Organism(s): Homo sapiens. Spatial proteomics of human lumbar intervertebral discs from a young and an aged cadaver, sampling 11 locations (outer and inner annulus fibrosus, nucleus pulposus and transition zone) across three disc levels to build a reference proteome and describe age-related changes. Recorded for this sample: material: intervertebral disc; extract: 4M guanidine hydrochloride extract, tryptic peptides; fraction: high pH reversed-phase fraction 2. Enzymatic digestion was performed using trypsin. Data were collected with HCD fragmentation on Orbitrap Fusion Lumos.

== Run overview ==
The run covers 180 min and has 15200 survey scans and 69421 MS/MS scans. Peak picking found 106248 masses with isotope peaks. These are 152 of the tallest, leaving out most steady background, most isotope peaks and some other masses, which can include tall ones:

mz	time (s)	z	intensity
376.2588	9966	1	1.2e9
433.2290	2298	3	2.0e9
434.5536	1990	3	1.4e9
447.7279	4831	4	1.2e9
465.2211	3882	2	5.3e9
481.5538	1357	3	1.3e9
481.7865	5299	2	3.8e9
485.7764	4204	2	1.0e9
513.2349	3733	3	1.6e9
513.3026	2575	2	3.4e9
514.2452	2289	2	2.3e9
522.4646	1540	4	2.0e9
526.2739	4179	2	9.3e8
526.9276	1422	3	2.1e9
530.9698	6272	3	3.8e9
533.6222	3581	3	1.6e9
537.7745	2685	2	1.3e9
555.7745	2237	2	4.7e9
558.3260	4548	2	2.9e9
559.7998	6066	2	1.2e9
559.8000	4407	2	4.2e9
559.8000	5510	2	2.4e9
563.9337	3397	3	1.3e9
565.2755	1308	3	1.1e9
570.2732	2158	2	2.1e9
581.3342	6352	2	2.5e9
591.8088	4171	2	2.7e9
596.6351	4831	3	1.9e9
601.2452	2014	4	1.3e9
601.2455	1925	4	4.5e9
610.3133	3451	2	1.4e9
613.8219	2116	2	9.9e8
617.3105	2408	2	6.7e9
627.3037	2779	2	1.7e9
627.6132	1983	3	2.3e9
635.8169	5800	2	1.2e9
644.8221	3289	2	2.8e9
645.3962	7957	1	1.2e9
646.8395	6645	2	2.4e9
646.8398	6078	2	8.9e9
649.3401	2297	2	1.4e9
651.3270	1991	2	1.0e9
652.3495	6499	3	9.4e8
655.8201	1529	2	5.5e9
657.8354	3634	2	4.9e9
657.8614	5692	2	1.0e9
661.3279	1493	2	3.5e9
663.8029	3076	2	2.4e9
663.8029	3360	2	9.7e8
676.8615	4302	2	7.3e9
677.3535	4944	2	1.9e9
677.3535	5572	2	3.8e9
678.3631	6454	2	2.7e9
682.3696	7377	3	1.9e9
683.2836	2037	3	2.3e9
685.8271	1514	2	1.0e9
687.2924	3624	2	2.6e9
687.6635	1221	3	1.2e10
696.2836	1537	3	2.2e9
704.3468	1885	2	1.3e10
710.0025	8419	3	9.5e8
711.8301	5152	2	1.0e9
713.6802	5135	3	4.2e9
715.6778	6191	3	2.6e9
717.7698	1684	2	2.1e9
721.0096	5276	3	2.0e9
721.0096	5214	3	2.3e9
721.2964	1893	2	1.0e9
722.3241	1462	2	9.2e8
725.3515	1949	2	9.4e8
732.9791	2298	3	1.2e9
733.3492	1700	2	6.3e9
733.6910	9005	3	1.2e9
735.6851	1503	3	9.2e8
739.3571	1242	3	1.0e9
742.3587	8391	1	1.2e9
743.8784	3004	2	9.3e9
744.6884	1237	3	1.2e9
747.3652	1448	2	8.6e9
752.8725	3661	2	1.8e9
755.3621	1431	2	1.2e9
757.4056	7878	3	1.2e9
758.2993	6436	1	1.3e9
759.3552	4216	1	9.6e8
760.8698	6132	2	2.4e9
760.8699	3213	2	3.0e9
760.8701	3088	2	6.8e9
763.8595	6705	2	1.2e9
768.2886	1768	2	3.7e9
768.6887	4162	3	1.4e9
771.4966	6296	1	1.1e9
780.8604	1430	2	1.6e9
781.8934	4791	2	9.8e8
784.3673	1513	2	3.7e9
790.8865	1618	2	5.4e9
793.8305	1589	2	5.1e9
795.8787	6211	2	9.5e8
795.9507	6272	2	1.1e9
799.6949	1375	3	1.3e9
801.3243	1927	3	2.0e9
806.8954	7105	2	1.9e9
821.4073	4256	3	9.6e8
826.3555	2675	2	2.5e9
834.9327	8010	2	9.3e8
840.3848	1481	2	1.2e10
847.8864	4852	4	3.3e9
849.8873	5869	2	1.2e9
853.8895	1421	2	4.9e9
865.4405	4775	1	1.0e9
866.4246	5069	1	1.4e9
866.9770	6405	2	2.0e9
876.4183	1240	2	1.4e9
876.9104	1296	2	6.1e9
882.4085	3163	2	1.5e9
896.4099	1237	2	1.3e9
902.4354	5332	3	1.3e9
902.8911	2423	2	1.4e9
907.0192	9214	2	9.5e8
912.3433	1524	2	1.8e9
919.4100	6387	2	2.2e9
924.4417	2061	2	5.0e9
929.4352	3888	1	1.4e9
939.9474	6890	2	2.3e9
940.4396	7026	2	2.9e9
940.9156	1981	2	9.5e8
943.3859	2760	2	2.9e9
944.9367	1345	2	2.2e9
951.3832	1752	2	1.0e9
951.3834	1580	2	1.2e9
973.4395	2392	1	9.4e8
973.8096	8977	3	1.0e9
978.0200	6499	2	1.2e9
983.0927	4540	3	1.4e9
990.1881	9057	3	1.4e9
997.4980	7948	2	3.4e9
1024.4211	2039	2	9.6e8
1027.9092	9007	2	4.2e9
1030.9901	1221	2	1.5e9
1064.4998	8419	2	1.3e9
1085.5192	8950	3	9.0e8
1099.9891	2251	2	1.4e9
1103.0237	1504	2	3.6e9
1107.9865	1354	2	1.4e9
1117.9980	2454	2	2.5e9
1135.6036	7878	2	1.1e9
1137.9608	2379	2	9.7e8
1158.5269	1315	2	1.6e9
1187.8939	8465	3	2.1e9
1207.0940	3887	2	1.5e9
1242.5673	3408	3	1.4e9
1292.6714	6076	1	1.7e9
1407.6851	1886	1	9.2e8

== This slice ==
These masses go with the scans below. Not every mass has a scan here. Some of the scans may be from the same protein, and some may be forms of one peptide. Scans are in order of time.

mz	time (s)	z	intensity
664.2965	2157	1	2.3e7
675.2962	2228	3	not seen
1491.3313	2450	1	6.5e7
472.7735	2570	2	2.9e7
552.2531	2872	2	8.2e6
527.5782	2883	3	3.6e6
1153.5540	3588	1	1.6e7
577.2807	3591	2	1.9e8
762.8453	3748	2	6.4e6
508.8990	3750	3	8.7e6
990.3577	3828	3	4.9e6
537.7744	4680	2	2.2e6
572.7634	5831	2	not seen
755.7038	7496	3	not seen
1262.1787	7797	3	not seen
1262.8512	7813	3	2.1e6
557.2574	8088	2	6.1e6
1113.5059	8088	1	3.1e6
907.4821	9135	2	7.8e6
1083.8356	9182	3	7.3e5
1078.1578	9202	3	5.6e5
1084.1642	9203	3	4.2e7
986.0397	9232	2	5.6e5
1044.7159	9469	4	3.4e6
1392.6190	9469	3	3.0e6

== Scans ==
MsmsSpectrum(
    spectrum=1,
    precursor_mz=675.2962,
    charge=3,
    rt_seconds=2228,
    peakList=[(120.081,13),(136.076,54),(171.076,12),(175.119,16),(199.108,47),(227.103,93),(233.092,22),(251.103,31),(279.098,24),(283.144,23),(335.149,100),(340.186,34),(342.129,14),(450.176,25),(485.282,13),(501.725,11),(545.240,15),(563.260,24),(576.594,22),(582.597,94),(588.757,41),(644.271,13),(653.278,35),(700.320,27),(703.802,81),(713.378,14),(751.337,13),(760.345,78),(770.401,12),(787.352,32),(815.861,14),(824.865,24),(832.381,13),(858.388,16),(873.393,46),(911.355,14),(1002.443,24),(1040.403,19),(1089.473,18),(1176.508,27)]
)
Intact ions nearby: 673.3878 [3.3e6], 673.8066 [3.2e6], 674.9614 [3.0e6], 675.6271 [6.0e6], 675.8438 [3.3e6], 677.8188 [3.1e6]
Proposed sequence: YDPELTESSGSASHIDC(cam)R (highly likely)
Annotation: 136.076 (immonium Y); 175.119 (y1); 199.108 (int PE-CO); 227.103 (int PE); 251.103 (a2); 279.098 (b2); 335.149 (y2); 340.186 (int PEL); 342.129 (int DPE); 450.176 (y3); 501.725 (y9^2); 545.240 (y10^2); 563.260 (y4); 582.597 (y16^3); 588.757 (y11^2); 644.271 (y12-H2O^2); 653.278 (y12^2); 700.320 (y5); 703.802 (y13^2); 751.337 (y14-H2O^2); 760.345 (y14^2); 787.352 (y6); 815.861 (y15-H2O^2); 824.865 (y15^2); 858.388 (y7); 873.393 (y16^2); 1002.443 (y9); 1089.473 (y10); 1176.508 (y11)

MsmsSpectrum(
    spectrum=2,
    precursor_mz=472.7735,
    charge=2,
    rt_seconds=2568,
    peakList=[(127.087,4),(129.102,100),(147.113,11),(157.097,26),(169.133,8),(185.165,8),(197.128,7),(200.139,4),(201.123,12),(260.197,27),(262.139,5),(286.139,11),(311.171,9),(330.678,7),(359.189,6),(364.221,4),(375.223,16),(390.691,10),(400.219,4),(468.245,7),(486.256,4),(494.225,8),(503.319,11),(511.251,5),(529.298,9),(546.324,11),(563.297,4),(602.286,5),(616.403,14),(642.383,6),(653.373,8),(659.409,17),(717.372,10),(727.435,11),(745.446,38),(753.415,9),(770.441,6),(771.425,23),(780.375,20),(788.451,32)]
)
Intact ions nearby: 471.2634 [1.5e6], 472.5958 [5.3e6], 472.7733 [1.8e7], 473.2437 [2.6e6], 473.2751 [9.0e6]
Proposed sequence: GVELK(carb)DIK (highly likely)
Annotation: 129.102 (a2); 147.113 (y1); 157.097 (b2); 260.197 (y2); 286.139 (b3); 375.223 (y3); 400.219 (int LK(carb)D); 529.298 (y4-NH3); 546.324 (y4); 642.383 (y5-NH3); 659.409 (y5); 770.441 (y6-H2O); 771.425 (y6-NH3); 788.451 (y6)

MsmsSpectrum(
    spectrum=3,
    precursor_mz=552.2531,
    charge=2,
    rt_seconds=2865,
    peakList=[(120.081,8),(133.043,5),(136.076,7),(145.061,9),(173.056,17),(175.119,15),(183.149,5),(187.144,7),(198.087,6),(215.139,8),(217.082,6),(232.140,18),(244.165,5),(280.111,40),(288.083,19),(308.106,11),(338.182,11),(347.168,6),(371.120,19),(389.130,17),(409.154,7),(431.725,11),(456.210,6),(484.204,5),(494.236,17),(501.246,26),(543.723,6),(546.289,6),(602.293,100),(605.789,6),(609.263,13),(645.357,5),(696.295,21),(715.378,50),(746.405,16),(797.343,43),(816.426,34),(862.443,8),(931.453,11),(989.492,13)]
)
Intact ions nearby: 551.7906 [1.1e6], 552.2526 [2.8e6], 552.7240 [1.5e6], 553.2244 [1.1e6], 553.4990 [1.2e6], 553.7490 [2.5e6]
Proposed sequence: DGN(deam)TLTYYR (almost certain)
Annotation: 136.076 (immonium Y); 145.061 (a2); 173.056 (b2); 175.119 (y1); 187.144 (int TL-CO); 215.139 (int TL); 217.082 (int N(deam)T); 288.083 (b3); 338.182 (y2); 371.120 (b4-H2O); 389.130 (b4); 484.204 (b5-H2O); 501.246 (y3); 602.293 (y4); 715.378 (y5); 816.426 (y6); 931.453 (y7)

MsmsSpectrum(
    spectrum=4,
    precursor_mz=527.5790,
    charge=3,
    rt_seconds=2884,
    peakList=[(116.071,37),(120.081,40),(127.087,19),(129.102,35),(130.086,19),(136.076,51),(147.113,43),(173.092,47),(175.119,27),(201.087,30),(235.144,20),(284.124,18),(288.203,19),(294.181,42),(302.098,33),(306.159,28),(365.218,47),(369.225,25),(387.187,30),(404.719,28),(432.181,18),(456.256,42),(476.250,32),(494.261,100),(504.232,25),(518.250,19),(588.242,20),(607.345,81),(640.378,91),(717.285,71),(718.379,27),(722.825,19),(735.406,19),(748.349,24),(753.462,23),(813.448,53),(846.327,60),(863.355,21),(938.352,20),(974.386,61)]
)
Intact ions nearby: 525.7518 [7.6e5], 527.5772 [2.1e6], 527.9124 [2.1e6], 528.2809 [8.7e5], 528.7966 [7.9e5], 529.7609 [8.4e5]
Proposed sequence: TEH(cam)YEEQIEAFK (about even) / (cam)-TEHYEEQIEAFK (less likely) / TE(cam)HYEEQIEAFK (less likely)
Annotation under the best match: 120.081 (immonium F); 129.102 (y1-H2O); 130.086 (y1-NH3); 136.076 (immonium Y); 147.113 (y1); 173.092 (int EA-CO); 201.087 (int EA); 294.181 (y2); 365.218 (y3); 476.250 (y4-H2O); 494.261 (y4); 588.242 (b4); 607.345 (y5); 717.285 (b5); 718.379 (y6-NH3); 735.406 (y6); 846.327 (b6); 974.386 (b7)

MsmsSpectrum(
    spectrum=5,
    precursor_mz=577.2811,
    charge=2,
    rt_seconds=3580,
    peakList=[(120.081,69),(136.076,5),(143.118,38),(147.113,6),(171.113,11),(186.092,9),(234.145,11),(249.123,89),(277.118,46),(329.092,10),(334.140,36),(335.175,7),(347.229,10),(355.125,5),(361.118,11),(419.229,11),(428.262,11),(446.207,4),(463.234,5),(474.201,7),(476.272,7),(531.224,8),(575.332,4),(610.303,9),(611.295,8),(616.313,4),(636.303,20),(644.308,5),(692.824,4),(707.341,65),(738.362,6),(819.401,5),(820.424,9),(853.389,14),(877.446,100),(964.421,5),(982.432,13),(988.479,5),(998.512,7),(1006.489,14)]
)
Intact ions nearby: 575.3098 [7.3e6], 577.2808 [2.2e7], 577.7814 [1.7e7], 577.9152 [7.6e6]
Proposed sequence: FEGIAC(cam)EISK (almost certain)
Annotation: 120.081 (immonium F); 143.118 (int GI-CO); 147.113 (y1); 171.113 (int GI); 234.145 (y2); 249.123 (a2); 277.118 (b2); 334.140 (b3); 347.229 (y3); 361.118 (int AC(cam)E); 474.201 (int IAC(cam)E); 476.272 (y4); 636.303 (y5); 707.341 (y6); 820.424 (y7); 877.446 (y8); 988.479 (y9-H2O); 1006.489 (y9)

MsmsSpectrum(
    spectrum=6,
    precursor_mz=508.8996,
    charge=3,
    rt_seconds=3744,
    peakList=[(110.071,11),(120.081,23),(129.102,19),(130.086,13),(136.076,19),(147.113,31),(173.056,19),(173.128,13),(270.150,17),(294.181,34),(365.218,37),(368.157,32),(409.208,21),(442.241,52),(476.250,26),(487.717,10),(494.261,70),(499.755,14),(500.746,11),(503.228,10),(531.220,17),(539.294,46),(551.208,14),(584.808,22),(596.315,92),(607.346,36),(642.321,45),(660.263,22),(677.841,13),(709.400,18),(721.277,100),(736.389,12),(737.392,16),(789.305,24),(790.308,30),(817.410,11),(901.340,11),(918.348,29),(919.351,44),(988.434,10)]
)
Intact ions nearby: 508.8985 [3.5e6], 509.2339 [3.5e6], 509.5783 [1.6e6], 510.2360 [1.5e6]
Proposed sequence: TEHYEEQ(deam)IEAFK (almost certain)
Annotation: 110.071 (immonium H); 120.081 (immonium F); 129.102 (y1-H2O); 130.086 (y1-NH3); 136.076 (immonium Y); 147.113 (y1); 294.181 (y2); 365.218 (y3); 368.157 (b3); 476.250 (y4-H2O); 494.261 (y4); 503.228 (p-NH3^3); 531.220 (b4); 607.346 (y5); 660.263 (b5); 736.389 (y6); 789.305 (b6); 918.348 (b7)

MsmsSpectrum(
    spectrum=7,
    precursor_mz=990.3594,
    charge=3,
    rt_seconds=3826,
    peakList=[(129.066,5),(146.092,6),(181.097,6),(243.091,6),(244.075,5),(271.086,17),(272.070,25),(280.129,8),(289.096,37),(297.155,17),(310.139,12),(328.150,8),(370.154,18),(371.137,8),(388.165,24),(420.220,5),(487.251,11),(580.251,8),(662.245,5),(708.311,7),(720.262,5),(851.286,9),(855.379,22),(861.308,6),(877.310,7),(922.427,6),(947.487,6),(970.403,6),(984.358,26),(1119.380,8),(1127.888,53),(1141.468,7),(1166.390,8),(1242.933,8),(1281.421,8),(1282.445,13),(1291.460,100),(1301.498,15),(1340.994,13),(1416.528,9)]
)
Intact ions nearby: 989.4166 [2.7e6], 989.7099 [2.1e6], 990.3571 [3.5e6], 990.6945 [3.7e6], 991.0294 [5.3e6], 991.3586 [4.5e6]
Proposed sequence: QC(cam)VPTEPC(cam)EDAEDDC(cam)GNDFQC(cam)STGR with a sodium ion in place of a proton (+21.982 Da); the site is not settled (highly likely)
Annotation: 271.086 (b2-H2O); 272.070 (b2-NH3); 289.096 (b2); 310.139 (int PTE-H2O); 328.150 (int PTE); 370.154 (b3-H2O); 371.137 (b3-NH3); 388.165 (b3); 420.220 (y4); 580.251 (y5); 708.311 (y6); 855.379 (y7); 861.308 (y22^3); 877.310 (y15^2); 970.403 (y8); 984.358 (p-H2O^3); 1119.380 (y19-NH3^2); 1127.888 (y19^2); 1141.468 (y10); 1242.933 (y21^2); 1282.445 (y22-H2O^2); 1291.460 (y22^2); 1301.498 (y11); 1340.994 (y23^2); 1416.528 (b12)

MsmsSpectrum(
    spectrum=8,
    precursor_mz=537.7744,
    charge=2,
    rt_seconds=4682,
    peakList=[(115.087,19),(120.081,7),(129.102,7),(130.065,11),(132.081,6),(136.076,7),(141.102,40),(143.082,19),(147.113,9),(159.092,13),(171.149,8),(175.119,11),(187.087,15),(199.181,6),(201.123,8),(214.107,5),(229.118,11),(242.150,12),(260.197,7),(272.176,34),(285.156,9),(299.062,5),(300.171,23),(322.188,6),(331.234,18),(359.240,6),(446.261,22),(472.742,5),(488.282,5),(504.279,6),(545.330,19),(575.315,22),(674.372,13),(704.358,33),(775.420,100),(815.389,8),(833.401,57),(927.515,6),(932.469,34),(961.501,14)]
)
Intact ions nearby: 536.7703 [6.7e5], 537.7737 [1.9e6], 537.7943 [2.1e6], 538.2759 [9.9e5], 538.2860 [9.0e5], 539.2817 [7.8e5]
Proposed sequence: (carb)-VVEESELAR (more likely than not)
Annotation: 115.087 (a1); 143.082 (b1); 175.119 (y1); 242.150 (b2); 359.240 (y3); 488.282 (y4); 575.315 (y5); 704.358 (y6); 815.389 (y7-H2O); 833.401 (y7); 932.469 (y8)

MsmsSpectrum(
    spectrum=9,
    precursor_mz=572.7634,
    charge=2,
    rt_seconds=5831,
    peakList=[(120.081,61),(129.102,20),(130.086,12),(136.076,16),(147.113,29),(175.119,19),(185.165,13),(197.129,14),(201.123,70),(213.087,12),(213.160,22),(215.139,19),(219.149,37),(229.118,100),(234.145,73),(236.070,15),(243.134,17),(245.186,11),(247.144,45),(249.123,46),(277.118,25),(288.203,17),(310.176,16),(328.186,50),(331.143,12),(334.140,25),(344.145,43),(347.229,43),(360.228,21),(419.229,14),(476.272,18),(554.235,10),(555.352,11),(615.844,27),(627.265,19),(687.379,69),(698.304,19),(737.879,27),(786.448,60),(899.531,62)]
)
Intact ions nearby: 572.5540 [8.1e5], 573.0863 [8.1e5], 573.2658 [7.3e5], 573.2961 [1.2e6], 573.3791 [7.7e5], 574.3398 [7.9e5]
Relative to scan 5, this peptide measures about 9.04 Da lighter. The peaks in common include that scan's b2, b3, y1, y2, y3 and y4. Moved by the same mass: scan 5's y5 to 627.265, y6 to 698.304.
Proposed sequence: FEGIAC(triox)EISK (highly likely)
Annotation: 120.081 (immonium F); 129.102 (y1-H2O); 130.086 (y1-NH3); 147.113 (y1); 234.145 (y2); 249.123 (a2); 277.118 (b2); 334.140 (b3); 347.229 (y3); 476.272 (y4); 627.265 (y5); 698.304 (y6)

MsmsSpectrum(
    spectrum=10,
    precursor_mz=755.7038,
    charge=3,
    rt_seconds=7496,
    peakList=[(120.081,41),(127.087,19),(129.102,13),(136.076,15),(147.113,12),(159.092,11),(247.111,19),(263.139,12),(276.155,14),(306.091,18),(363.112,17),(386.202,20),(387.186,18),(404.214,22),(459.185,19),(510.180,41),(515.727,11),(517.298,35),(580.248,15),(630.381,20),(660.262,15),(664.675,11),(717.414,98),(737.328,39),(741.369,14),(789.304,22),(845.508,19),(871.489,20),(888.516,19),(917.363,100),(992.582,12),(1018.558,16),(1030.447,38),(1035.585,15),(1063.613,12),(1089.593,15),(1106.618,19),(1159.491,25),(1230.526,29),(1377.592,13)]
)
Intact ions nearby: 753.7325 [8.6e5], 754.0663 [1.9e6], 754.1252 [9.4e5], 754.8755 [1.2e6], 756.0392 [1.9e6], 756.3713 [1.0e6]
Against scan 6, this peptide measures about 740.41 Da heavier. The peaks in common include that scan's b5, b6 and y1.
Proposed sequence: TEHYEEQIEAFK(carb)SIIQEK (highly likely)
Annotation: 120.081 (immonium F); 129.102 (y1-H2O); 136.076 (immonium Y); 147.113 (y1); 276.155 (y2); 386.202 (y3-H2O); 387.186 (y3-NH3); 404.214 (y3); 459.185 (b7^2); 515.727 (b8^2); 517.298 (y4); 580.248 (b9^2); 630.381 (y5); 660.262 (b5); 717.414 (y6); 789.304 (b6); 871.489 (y7-NH3); 888.516 (y7); 917.363 (b7); 1018.558 (y8-NH3); 1030.447 (b8); 1035.585 (y8); 1089.593 (y9-NH3); 1106.618 (y9); 1159.491 (b9); 1230.526 (b10); 1377.592 (b11)

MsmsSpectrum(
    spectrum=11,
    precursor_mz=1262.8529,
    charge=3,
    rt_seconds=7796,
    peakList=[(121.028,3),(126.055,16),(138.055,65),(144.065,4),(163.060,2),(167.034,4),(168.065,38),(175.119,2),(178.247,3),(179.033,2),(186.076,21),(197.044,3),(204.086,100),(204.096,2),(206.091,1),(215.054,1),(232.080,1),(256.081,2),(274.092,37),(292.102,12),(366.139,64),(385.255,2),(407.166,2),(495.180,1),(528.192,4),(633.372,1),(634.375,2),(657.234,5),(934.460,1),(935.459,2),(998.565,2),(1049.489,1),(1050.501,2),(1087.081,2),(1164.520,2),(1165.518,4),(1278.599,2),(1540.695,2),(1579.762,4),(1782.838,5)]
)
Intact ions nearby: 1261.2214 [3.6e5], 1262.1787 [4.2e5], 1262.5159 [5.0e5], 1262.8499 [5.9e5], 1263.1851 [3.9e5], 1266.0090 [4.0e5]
Proposed sequence: no reliable match

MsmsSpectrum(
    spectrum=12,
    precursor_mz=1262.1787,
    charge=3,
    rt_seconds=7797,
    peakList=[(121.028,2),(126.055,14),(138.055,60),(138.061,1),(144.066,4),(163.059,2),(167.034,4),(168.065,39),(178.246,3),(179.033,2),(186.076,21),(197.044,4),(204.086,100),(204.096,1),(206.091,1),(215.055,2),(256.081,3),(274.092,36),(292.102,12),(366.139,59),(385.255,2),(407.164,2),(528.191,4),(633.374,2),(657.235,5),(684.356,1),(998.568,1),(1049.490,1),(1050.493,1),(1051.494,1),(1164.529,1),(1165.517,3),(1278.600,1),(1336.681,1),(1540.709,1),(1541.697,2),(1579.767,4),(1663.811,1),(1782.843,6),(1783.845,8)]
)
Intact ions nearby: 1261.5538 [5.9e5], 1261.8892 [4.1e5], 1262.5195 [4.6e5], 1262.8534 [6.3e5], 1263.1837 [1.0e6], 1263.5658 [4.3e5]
Proposed sequence: unidentified

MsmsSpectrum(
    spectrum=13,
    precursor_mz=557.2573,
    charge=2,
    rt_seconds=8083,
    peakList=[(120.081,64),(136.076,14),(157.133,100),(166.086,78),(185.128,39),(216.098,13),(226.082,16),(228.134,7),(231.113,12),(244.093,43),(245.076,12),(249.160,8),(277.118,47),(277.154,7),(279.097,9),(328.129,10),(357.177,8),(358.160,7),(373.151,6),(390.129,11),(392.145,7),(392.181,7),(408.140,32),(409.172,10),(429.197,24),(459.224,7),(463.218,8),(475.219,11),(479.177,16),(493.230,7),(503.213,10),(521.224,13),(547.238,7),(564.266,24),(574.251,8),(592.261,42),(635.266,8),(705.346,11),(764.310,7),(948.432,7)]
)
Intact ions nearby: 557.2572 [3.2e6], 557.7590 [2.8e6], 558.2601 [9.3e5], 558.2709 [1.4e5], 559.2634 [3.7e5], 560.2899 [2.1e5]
Proposed sequence: AIEDYINEF (almost certain)
Annotation: 120.081 (immonium F); 136.076 (immonium Y); 157.133 (a2); 166.086 (y1); 185.128 (b2); 216.098 (int NE-CO); 226.082 (int NE-H2O); 228.134 (int IN); 244.093 (int NE); 245.076 (int ED); 249.160 (int YI-CO); 277.118 (y2-H2O); 277.154 (int YI); 279.097 (int DY); 357.177 (int INE); 358.160 (int IED); 390.129 (int EDY-H2O); 392.145 (y3-NH3); 392.181 (int DYI); 408.140 (int EDY); 409.172 (y3); 429.197 (b4); 521.224 (int IEDY); 564.266 (a5); 574.251 (b5-H2O); 592.261 (b5); 705.346 (b6); 948.432 (b8)

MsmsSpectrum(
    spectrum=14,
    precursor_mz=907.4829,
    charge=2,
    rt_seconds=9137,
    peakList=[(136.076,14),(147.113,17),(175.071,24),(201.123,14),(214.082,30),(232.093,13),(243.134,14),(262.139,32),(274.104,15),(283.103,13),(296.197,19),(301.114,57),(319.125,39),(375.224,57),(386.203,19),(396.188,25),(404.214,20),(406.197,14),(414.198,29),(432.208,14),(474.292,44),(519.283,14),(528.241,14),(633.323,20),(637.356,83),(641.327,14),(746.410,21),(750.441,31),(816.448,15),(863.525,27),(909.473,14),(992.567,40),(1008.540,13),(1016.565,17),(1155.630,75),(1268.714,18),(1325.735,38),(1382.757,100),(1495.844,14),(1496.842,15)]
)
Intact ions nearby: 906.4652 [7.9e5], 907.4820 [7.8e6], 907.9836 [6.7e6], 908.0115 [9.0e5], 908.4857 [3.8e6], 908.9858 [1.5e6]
Proposed sequence: SSGSLGGLYELIYVLDK (almost certain)
Annotation: 136.076 (immonium Y); 147.113 (y1); 175.071 (b2); 201.123 (int SL); 214.082 (b3-H2O); 232.093 (b3); 243.134 (int EL); 262.139 (y2); 301.114 (b4-H2O); 319.125 (b4); 375.224 (y3); 404.214 (a5); 406.197 (int LYE); 414.198 (b5-H2O); 432.208 (b5); 474.292 (y4); 519.283 (int LYEL); 528.241 (b7-H2O); 637.356 (y5); 641.327 (b8-H2O); 750.441 (y6); 863.525 (y7); 992.567 (y8); 1155.630 (y9); 1268.714 (y10); 1325.735 (y11); 1382.757 (y12); 1495.844 (y13); 1496.842 (y13 isotope)

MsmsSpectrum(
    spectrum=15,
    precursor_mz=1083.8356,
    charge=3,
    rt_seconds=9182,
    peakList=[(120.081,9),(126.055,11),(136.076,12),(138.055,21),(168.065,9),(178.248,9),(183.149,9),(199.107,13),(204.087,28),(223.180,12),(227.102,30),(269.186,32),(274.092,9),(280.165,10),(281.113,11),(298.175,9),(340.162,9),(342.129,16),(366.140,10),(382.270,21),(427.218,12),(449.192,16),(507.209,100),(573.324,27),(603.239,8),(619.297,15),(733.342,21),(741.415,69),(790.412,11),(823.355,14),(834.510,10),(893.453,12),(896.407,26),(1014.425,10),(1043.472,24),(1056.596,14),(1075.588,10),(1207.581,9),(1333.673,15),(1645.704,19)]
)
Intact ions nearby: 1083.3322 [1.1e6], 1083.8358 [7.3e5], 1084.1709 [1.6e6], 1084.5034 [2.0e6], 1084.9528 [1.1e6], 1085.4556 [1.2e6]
Proposed sequence: TAGYGINILGMDPLSTPFDNEFYNGLC(cam)NR (highly likely)
Annotation: 120.081 (immonium F); 136.076 (immonium Y); 280.165 (int PLS-H2O); 298.175 (int PLS); 449.192 (y3); 603.239 (int PFDNE); 619.297 (y5); 733.342 (y6); 790.412 (b8); 823.355 (y13^2); 896.407 (y7); 1043.472 (y8); 1645.704 (y13)

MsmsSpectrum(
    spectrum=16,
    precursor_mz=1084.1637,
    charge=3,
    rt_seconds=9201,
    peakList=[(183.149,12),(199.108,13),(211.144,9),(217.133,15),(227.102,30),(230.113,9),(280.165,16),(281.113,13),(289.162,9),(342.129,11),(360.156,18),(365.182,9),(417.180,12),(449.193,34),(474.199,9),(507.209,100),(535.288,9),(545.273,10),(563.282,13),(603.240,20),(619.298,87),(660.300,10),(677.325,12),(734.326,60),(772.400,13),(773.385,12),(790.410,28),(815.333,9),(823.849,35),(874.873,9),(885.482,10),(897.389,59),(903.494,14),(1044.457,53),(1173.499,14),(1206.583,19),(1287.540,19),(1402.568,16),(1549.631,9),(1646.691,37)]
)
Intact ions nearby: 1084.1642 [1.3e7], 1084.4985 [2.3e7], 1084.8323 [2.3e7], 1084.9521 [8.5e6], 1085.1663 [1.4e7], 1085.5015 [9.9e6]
Relative to scan 15, the neutral mass is about 0.98 Da heavier. Shared peaks include that scan's b8, y3 and y5. Shifted by that mass, divided by the ion's charge: scan 15's y6 to 734.326, y7 to 897.389, y8 to 1044.457, y13 to 1646.691, y13^2 to 823.849.
Proposed sequence: TAGYGINILGMDPLSTPFDNEFYN(deam)GLC(cam)NR (almost certain)
Annotation: 183.149 (int PL-CO); 199.108 (int TP); 211.144 (int PL); 230.113 (b3); 289.162 (y2); 360.156 (int PFD); 417.180 (int LGMD); 449.193 (y3); 474.199 (int PFDN); 535.288 (a6); 545.273 (b6-H2O); 563.282 (b6); 603.240 (int PFDNE); 619.298 (y5); 660.300 (b7-NH3); 677.325 (b7); 734.326 (y6); 772.400 (b8-H2O); 773.385 (b8-NH3); 790.410 (b8); 815.333 (y13-NH3^2); 823.849 (y13^2); 885.482 (b9-H2O); 897.389 (y7); 903.494 (b9); 1044.457 (y8); 1173.499 (y9); 1206.583 (b12); 1287.540 (y10); 1402.568 (y11); 1549.631 (y12); 1646.691 (y13)

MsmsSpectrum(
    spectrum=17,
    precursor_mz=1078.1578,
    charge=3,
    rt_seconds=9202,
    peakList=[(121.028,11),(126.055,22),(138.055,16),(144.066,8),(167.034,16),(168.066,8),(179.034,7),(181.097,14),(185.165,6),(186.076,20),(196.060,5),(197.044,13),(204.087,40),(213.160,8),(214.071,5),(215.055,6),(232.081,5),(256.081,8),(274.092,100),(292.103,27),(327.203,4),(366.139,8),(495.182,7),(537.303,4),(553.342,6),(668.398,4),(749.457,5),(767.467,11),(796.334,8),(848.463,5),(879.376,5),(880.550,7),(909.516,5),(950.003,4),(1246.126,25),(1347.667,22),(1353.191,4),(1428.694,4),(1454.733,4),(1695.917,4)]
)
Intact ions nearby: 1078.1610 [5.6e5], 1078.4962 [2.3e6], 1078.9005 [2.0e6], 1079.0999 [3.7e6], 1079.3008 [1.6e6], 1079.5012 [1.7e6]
Proposed sequence: TAGYGINILGMDPLSTPFDNEFYNGLC(cam)N(-nh3)R (less likely) / TAGYGINILGMDPLSTPFDNEFYN(-nh3)GLC(cam)NR (less likely)
Annotation under the best match: 879.376 (y7)

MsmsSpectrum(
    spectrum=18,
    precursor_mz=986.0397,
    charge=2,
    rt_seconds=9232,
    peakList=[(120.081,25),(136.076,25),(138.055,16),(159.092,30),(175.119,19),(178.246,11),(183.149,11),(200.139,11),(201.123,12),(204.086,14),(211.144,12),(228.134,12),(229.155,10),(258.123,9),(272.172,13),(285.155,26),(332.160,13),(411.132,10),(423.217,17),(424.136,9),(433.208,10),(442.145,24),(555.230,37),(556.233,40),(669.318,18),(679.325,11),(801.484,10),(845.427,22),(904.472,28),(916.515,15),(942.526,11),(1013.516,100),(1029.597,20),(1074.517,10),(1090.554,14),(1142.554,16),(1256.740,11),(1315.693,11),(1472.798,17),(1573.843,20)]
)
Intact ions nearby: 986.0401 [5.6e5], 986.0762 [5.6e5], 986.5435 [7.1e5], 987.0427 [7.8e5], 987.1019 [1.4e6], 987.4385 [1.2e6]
Proposed sequence: AVNITSENLIDDVVSLIR (highly likely)
Annotation: 175.119 (y1); 285.155 (b3); 801.484 (y7); 916.515 (y8); 1029.597 (y9); 1256.740 (y11); 1472.798 (y13); 1573.843 (y14)
Another precursor seems to contribute: FTPSEQVEGVVVTLVNLEPAPGFSANPR [z=3] - 272.172 (y2); 433.208 (b4); 845.427 (y8); 1013.516 (y10); 1074.517 (b10); 1142.554 (y11)

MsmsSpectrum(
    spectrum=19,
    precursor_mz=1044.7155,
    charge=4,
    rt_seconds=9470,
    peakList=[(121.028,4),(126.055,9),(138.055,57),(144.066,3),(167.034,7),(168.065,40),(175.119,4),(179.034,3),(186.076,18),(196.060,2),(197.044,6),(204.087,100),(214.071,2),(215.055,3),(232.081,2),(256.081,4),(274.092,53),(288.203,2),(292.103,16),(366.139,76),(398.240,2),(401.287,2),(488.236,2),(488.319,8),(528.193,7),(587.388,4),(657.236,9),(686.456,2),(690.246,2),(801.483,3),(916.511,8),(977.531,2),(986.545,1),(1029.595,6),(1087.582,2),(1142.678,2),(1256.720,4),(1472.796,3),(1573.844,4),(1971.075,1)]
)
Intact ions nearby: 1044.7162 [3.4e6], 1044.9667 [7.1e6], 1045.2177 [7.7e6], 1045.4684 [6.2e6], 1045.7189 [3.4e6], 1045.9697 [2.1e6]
Proposed sequence: AVN(HexNAc4Hex5NeuAc2)ITSENLIDDVVSLIR (highly likely)
Annotation: 138.055 (HexNAc fragment oxonium); 144.066 (HexNAc fragment oxonium); 168.065 (HexNAc-2H2O oxonium); 175.119 (y1); 186.076 (HexNAc-H2O oxonium); 204.087 (HexNAc oxonium); 274.092 (NeuAc-H2O oxonium); 288.203 (y2); 292.103 (NeuAc oxonium); 366.139 (HexHexNAc oxonium); 398.240 (b4); 401.287 (y3); 488.319 (y4); 528.193 (Hex2HexNAc oxonium); 587.388 (y5); 657.236 (HexHexNAcNeuAc oxonium); 686.456 (y6); 801.483 (y7); 916.511 (y8); 1029.595 (y9); 1087.582 (Y1^2); 1142.678 (y10); 1256.720 (y11); 1472.796 (y13); 1573.844 (y14); 1971.075 (Y0)

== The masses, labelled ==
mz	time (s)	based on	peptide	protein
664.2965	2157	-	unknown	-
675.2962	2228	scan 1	YDPELTESSGSASHIDC(cam)R	C9
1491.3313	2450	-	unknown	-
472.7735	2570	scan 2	GVELK(carb)DIK	C9
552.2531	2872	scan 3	DGN(deam)TLTYYR	C9
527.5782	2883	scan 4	TEH(cam)YEEQIEAFK (only a guess)	C9, if the peptide is right
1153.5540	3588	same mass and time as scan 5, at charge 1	FEGIAC(cam)EISK	C9
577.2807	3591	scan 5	FEGIAC(cam)EISK	C9
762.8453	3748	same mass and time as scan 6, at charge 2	TEHYEEQ(deam)IEAFK	C9
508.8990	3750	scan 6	TEHYEEQ(deam)IEAFK	C9
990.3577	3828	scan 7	QC(cam)VPTEPC(cam)EDAEDDC(cam)GNDFQC(cam)STGR, carrying a sodium ion in place of a proton (+21.982 Da) at an undetermined site	C9
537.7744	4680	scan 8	(carb)-VVEESELAR (uncertain)	C9, if the peptide is right
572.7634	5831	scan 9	FEGIAC(triox)EISK	C9
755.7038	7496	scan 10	TEHYEEQIEAFK(carb)SIIQEK	C9
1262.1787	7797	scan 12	unknown	-
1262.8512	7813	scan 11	unknown	-
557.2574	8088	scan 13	AIEDYINEF	C9
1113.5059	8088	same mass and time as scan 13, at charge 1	AIEDYINEF	C9
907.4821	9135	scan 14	SSGSLGGLYELIYVLDK	C9
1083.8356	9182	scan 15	TAGYGINILGMDPLSTPFDNEFYNGLC(cam)NR	C9
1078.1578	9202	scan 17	TAGYGINILGMDPLSTPFDNEFYNGLC(cam)N(-nh3)R (only a guess)	C9, if the peptide is right
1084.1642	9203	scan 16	TAGYGINILGMDPLSTPFDNEFYN(deam)GLC(cam)NR	C9
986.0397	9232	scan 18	AVNITSENLIDDVVSLIR	C9
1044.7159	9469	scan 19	AVN(HexNAc4Hex5NeuAc2)ITSENLIDDVVSLIR	C9
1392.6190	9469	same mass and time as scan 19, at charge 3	AVN(HexNAc4Hex5NeuAc2)ITSENLIDDVVSLIR	C9

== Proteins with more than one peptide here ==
- Scans 1, 2, 3, 5, 6, 7, 9, 10, 13, 14, 15, 16, 18 and 19: 11 peptides of Complement component C9 (C9, P02748). These scans cover residues 27-44, 87-111, 155-183, 186-194, 214-231, 348-364, 371-378, 413-430, 497-505 and 534-543 of its 559 residues. Scans 4, 8 and 17 may belong here too.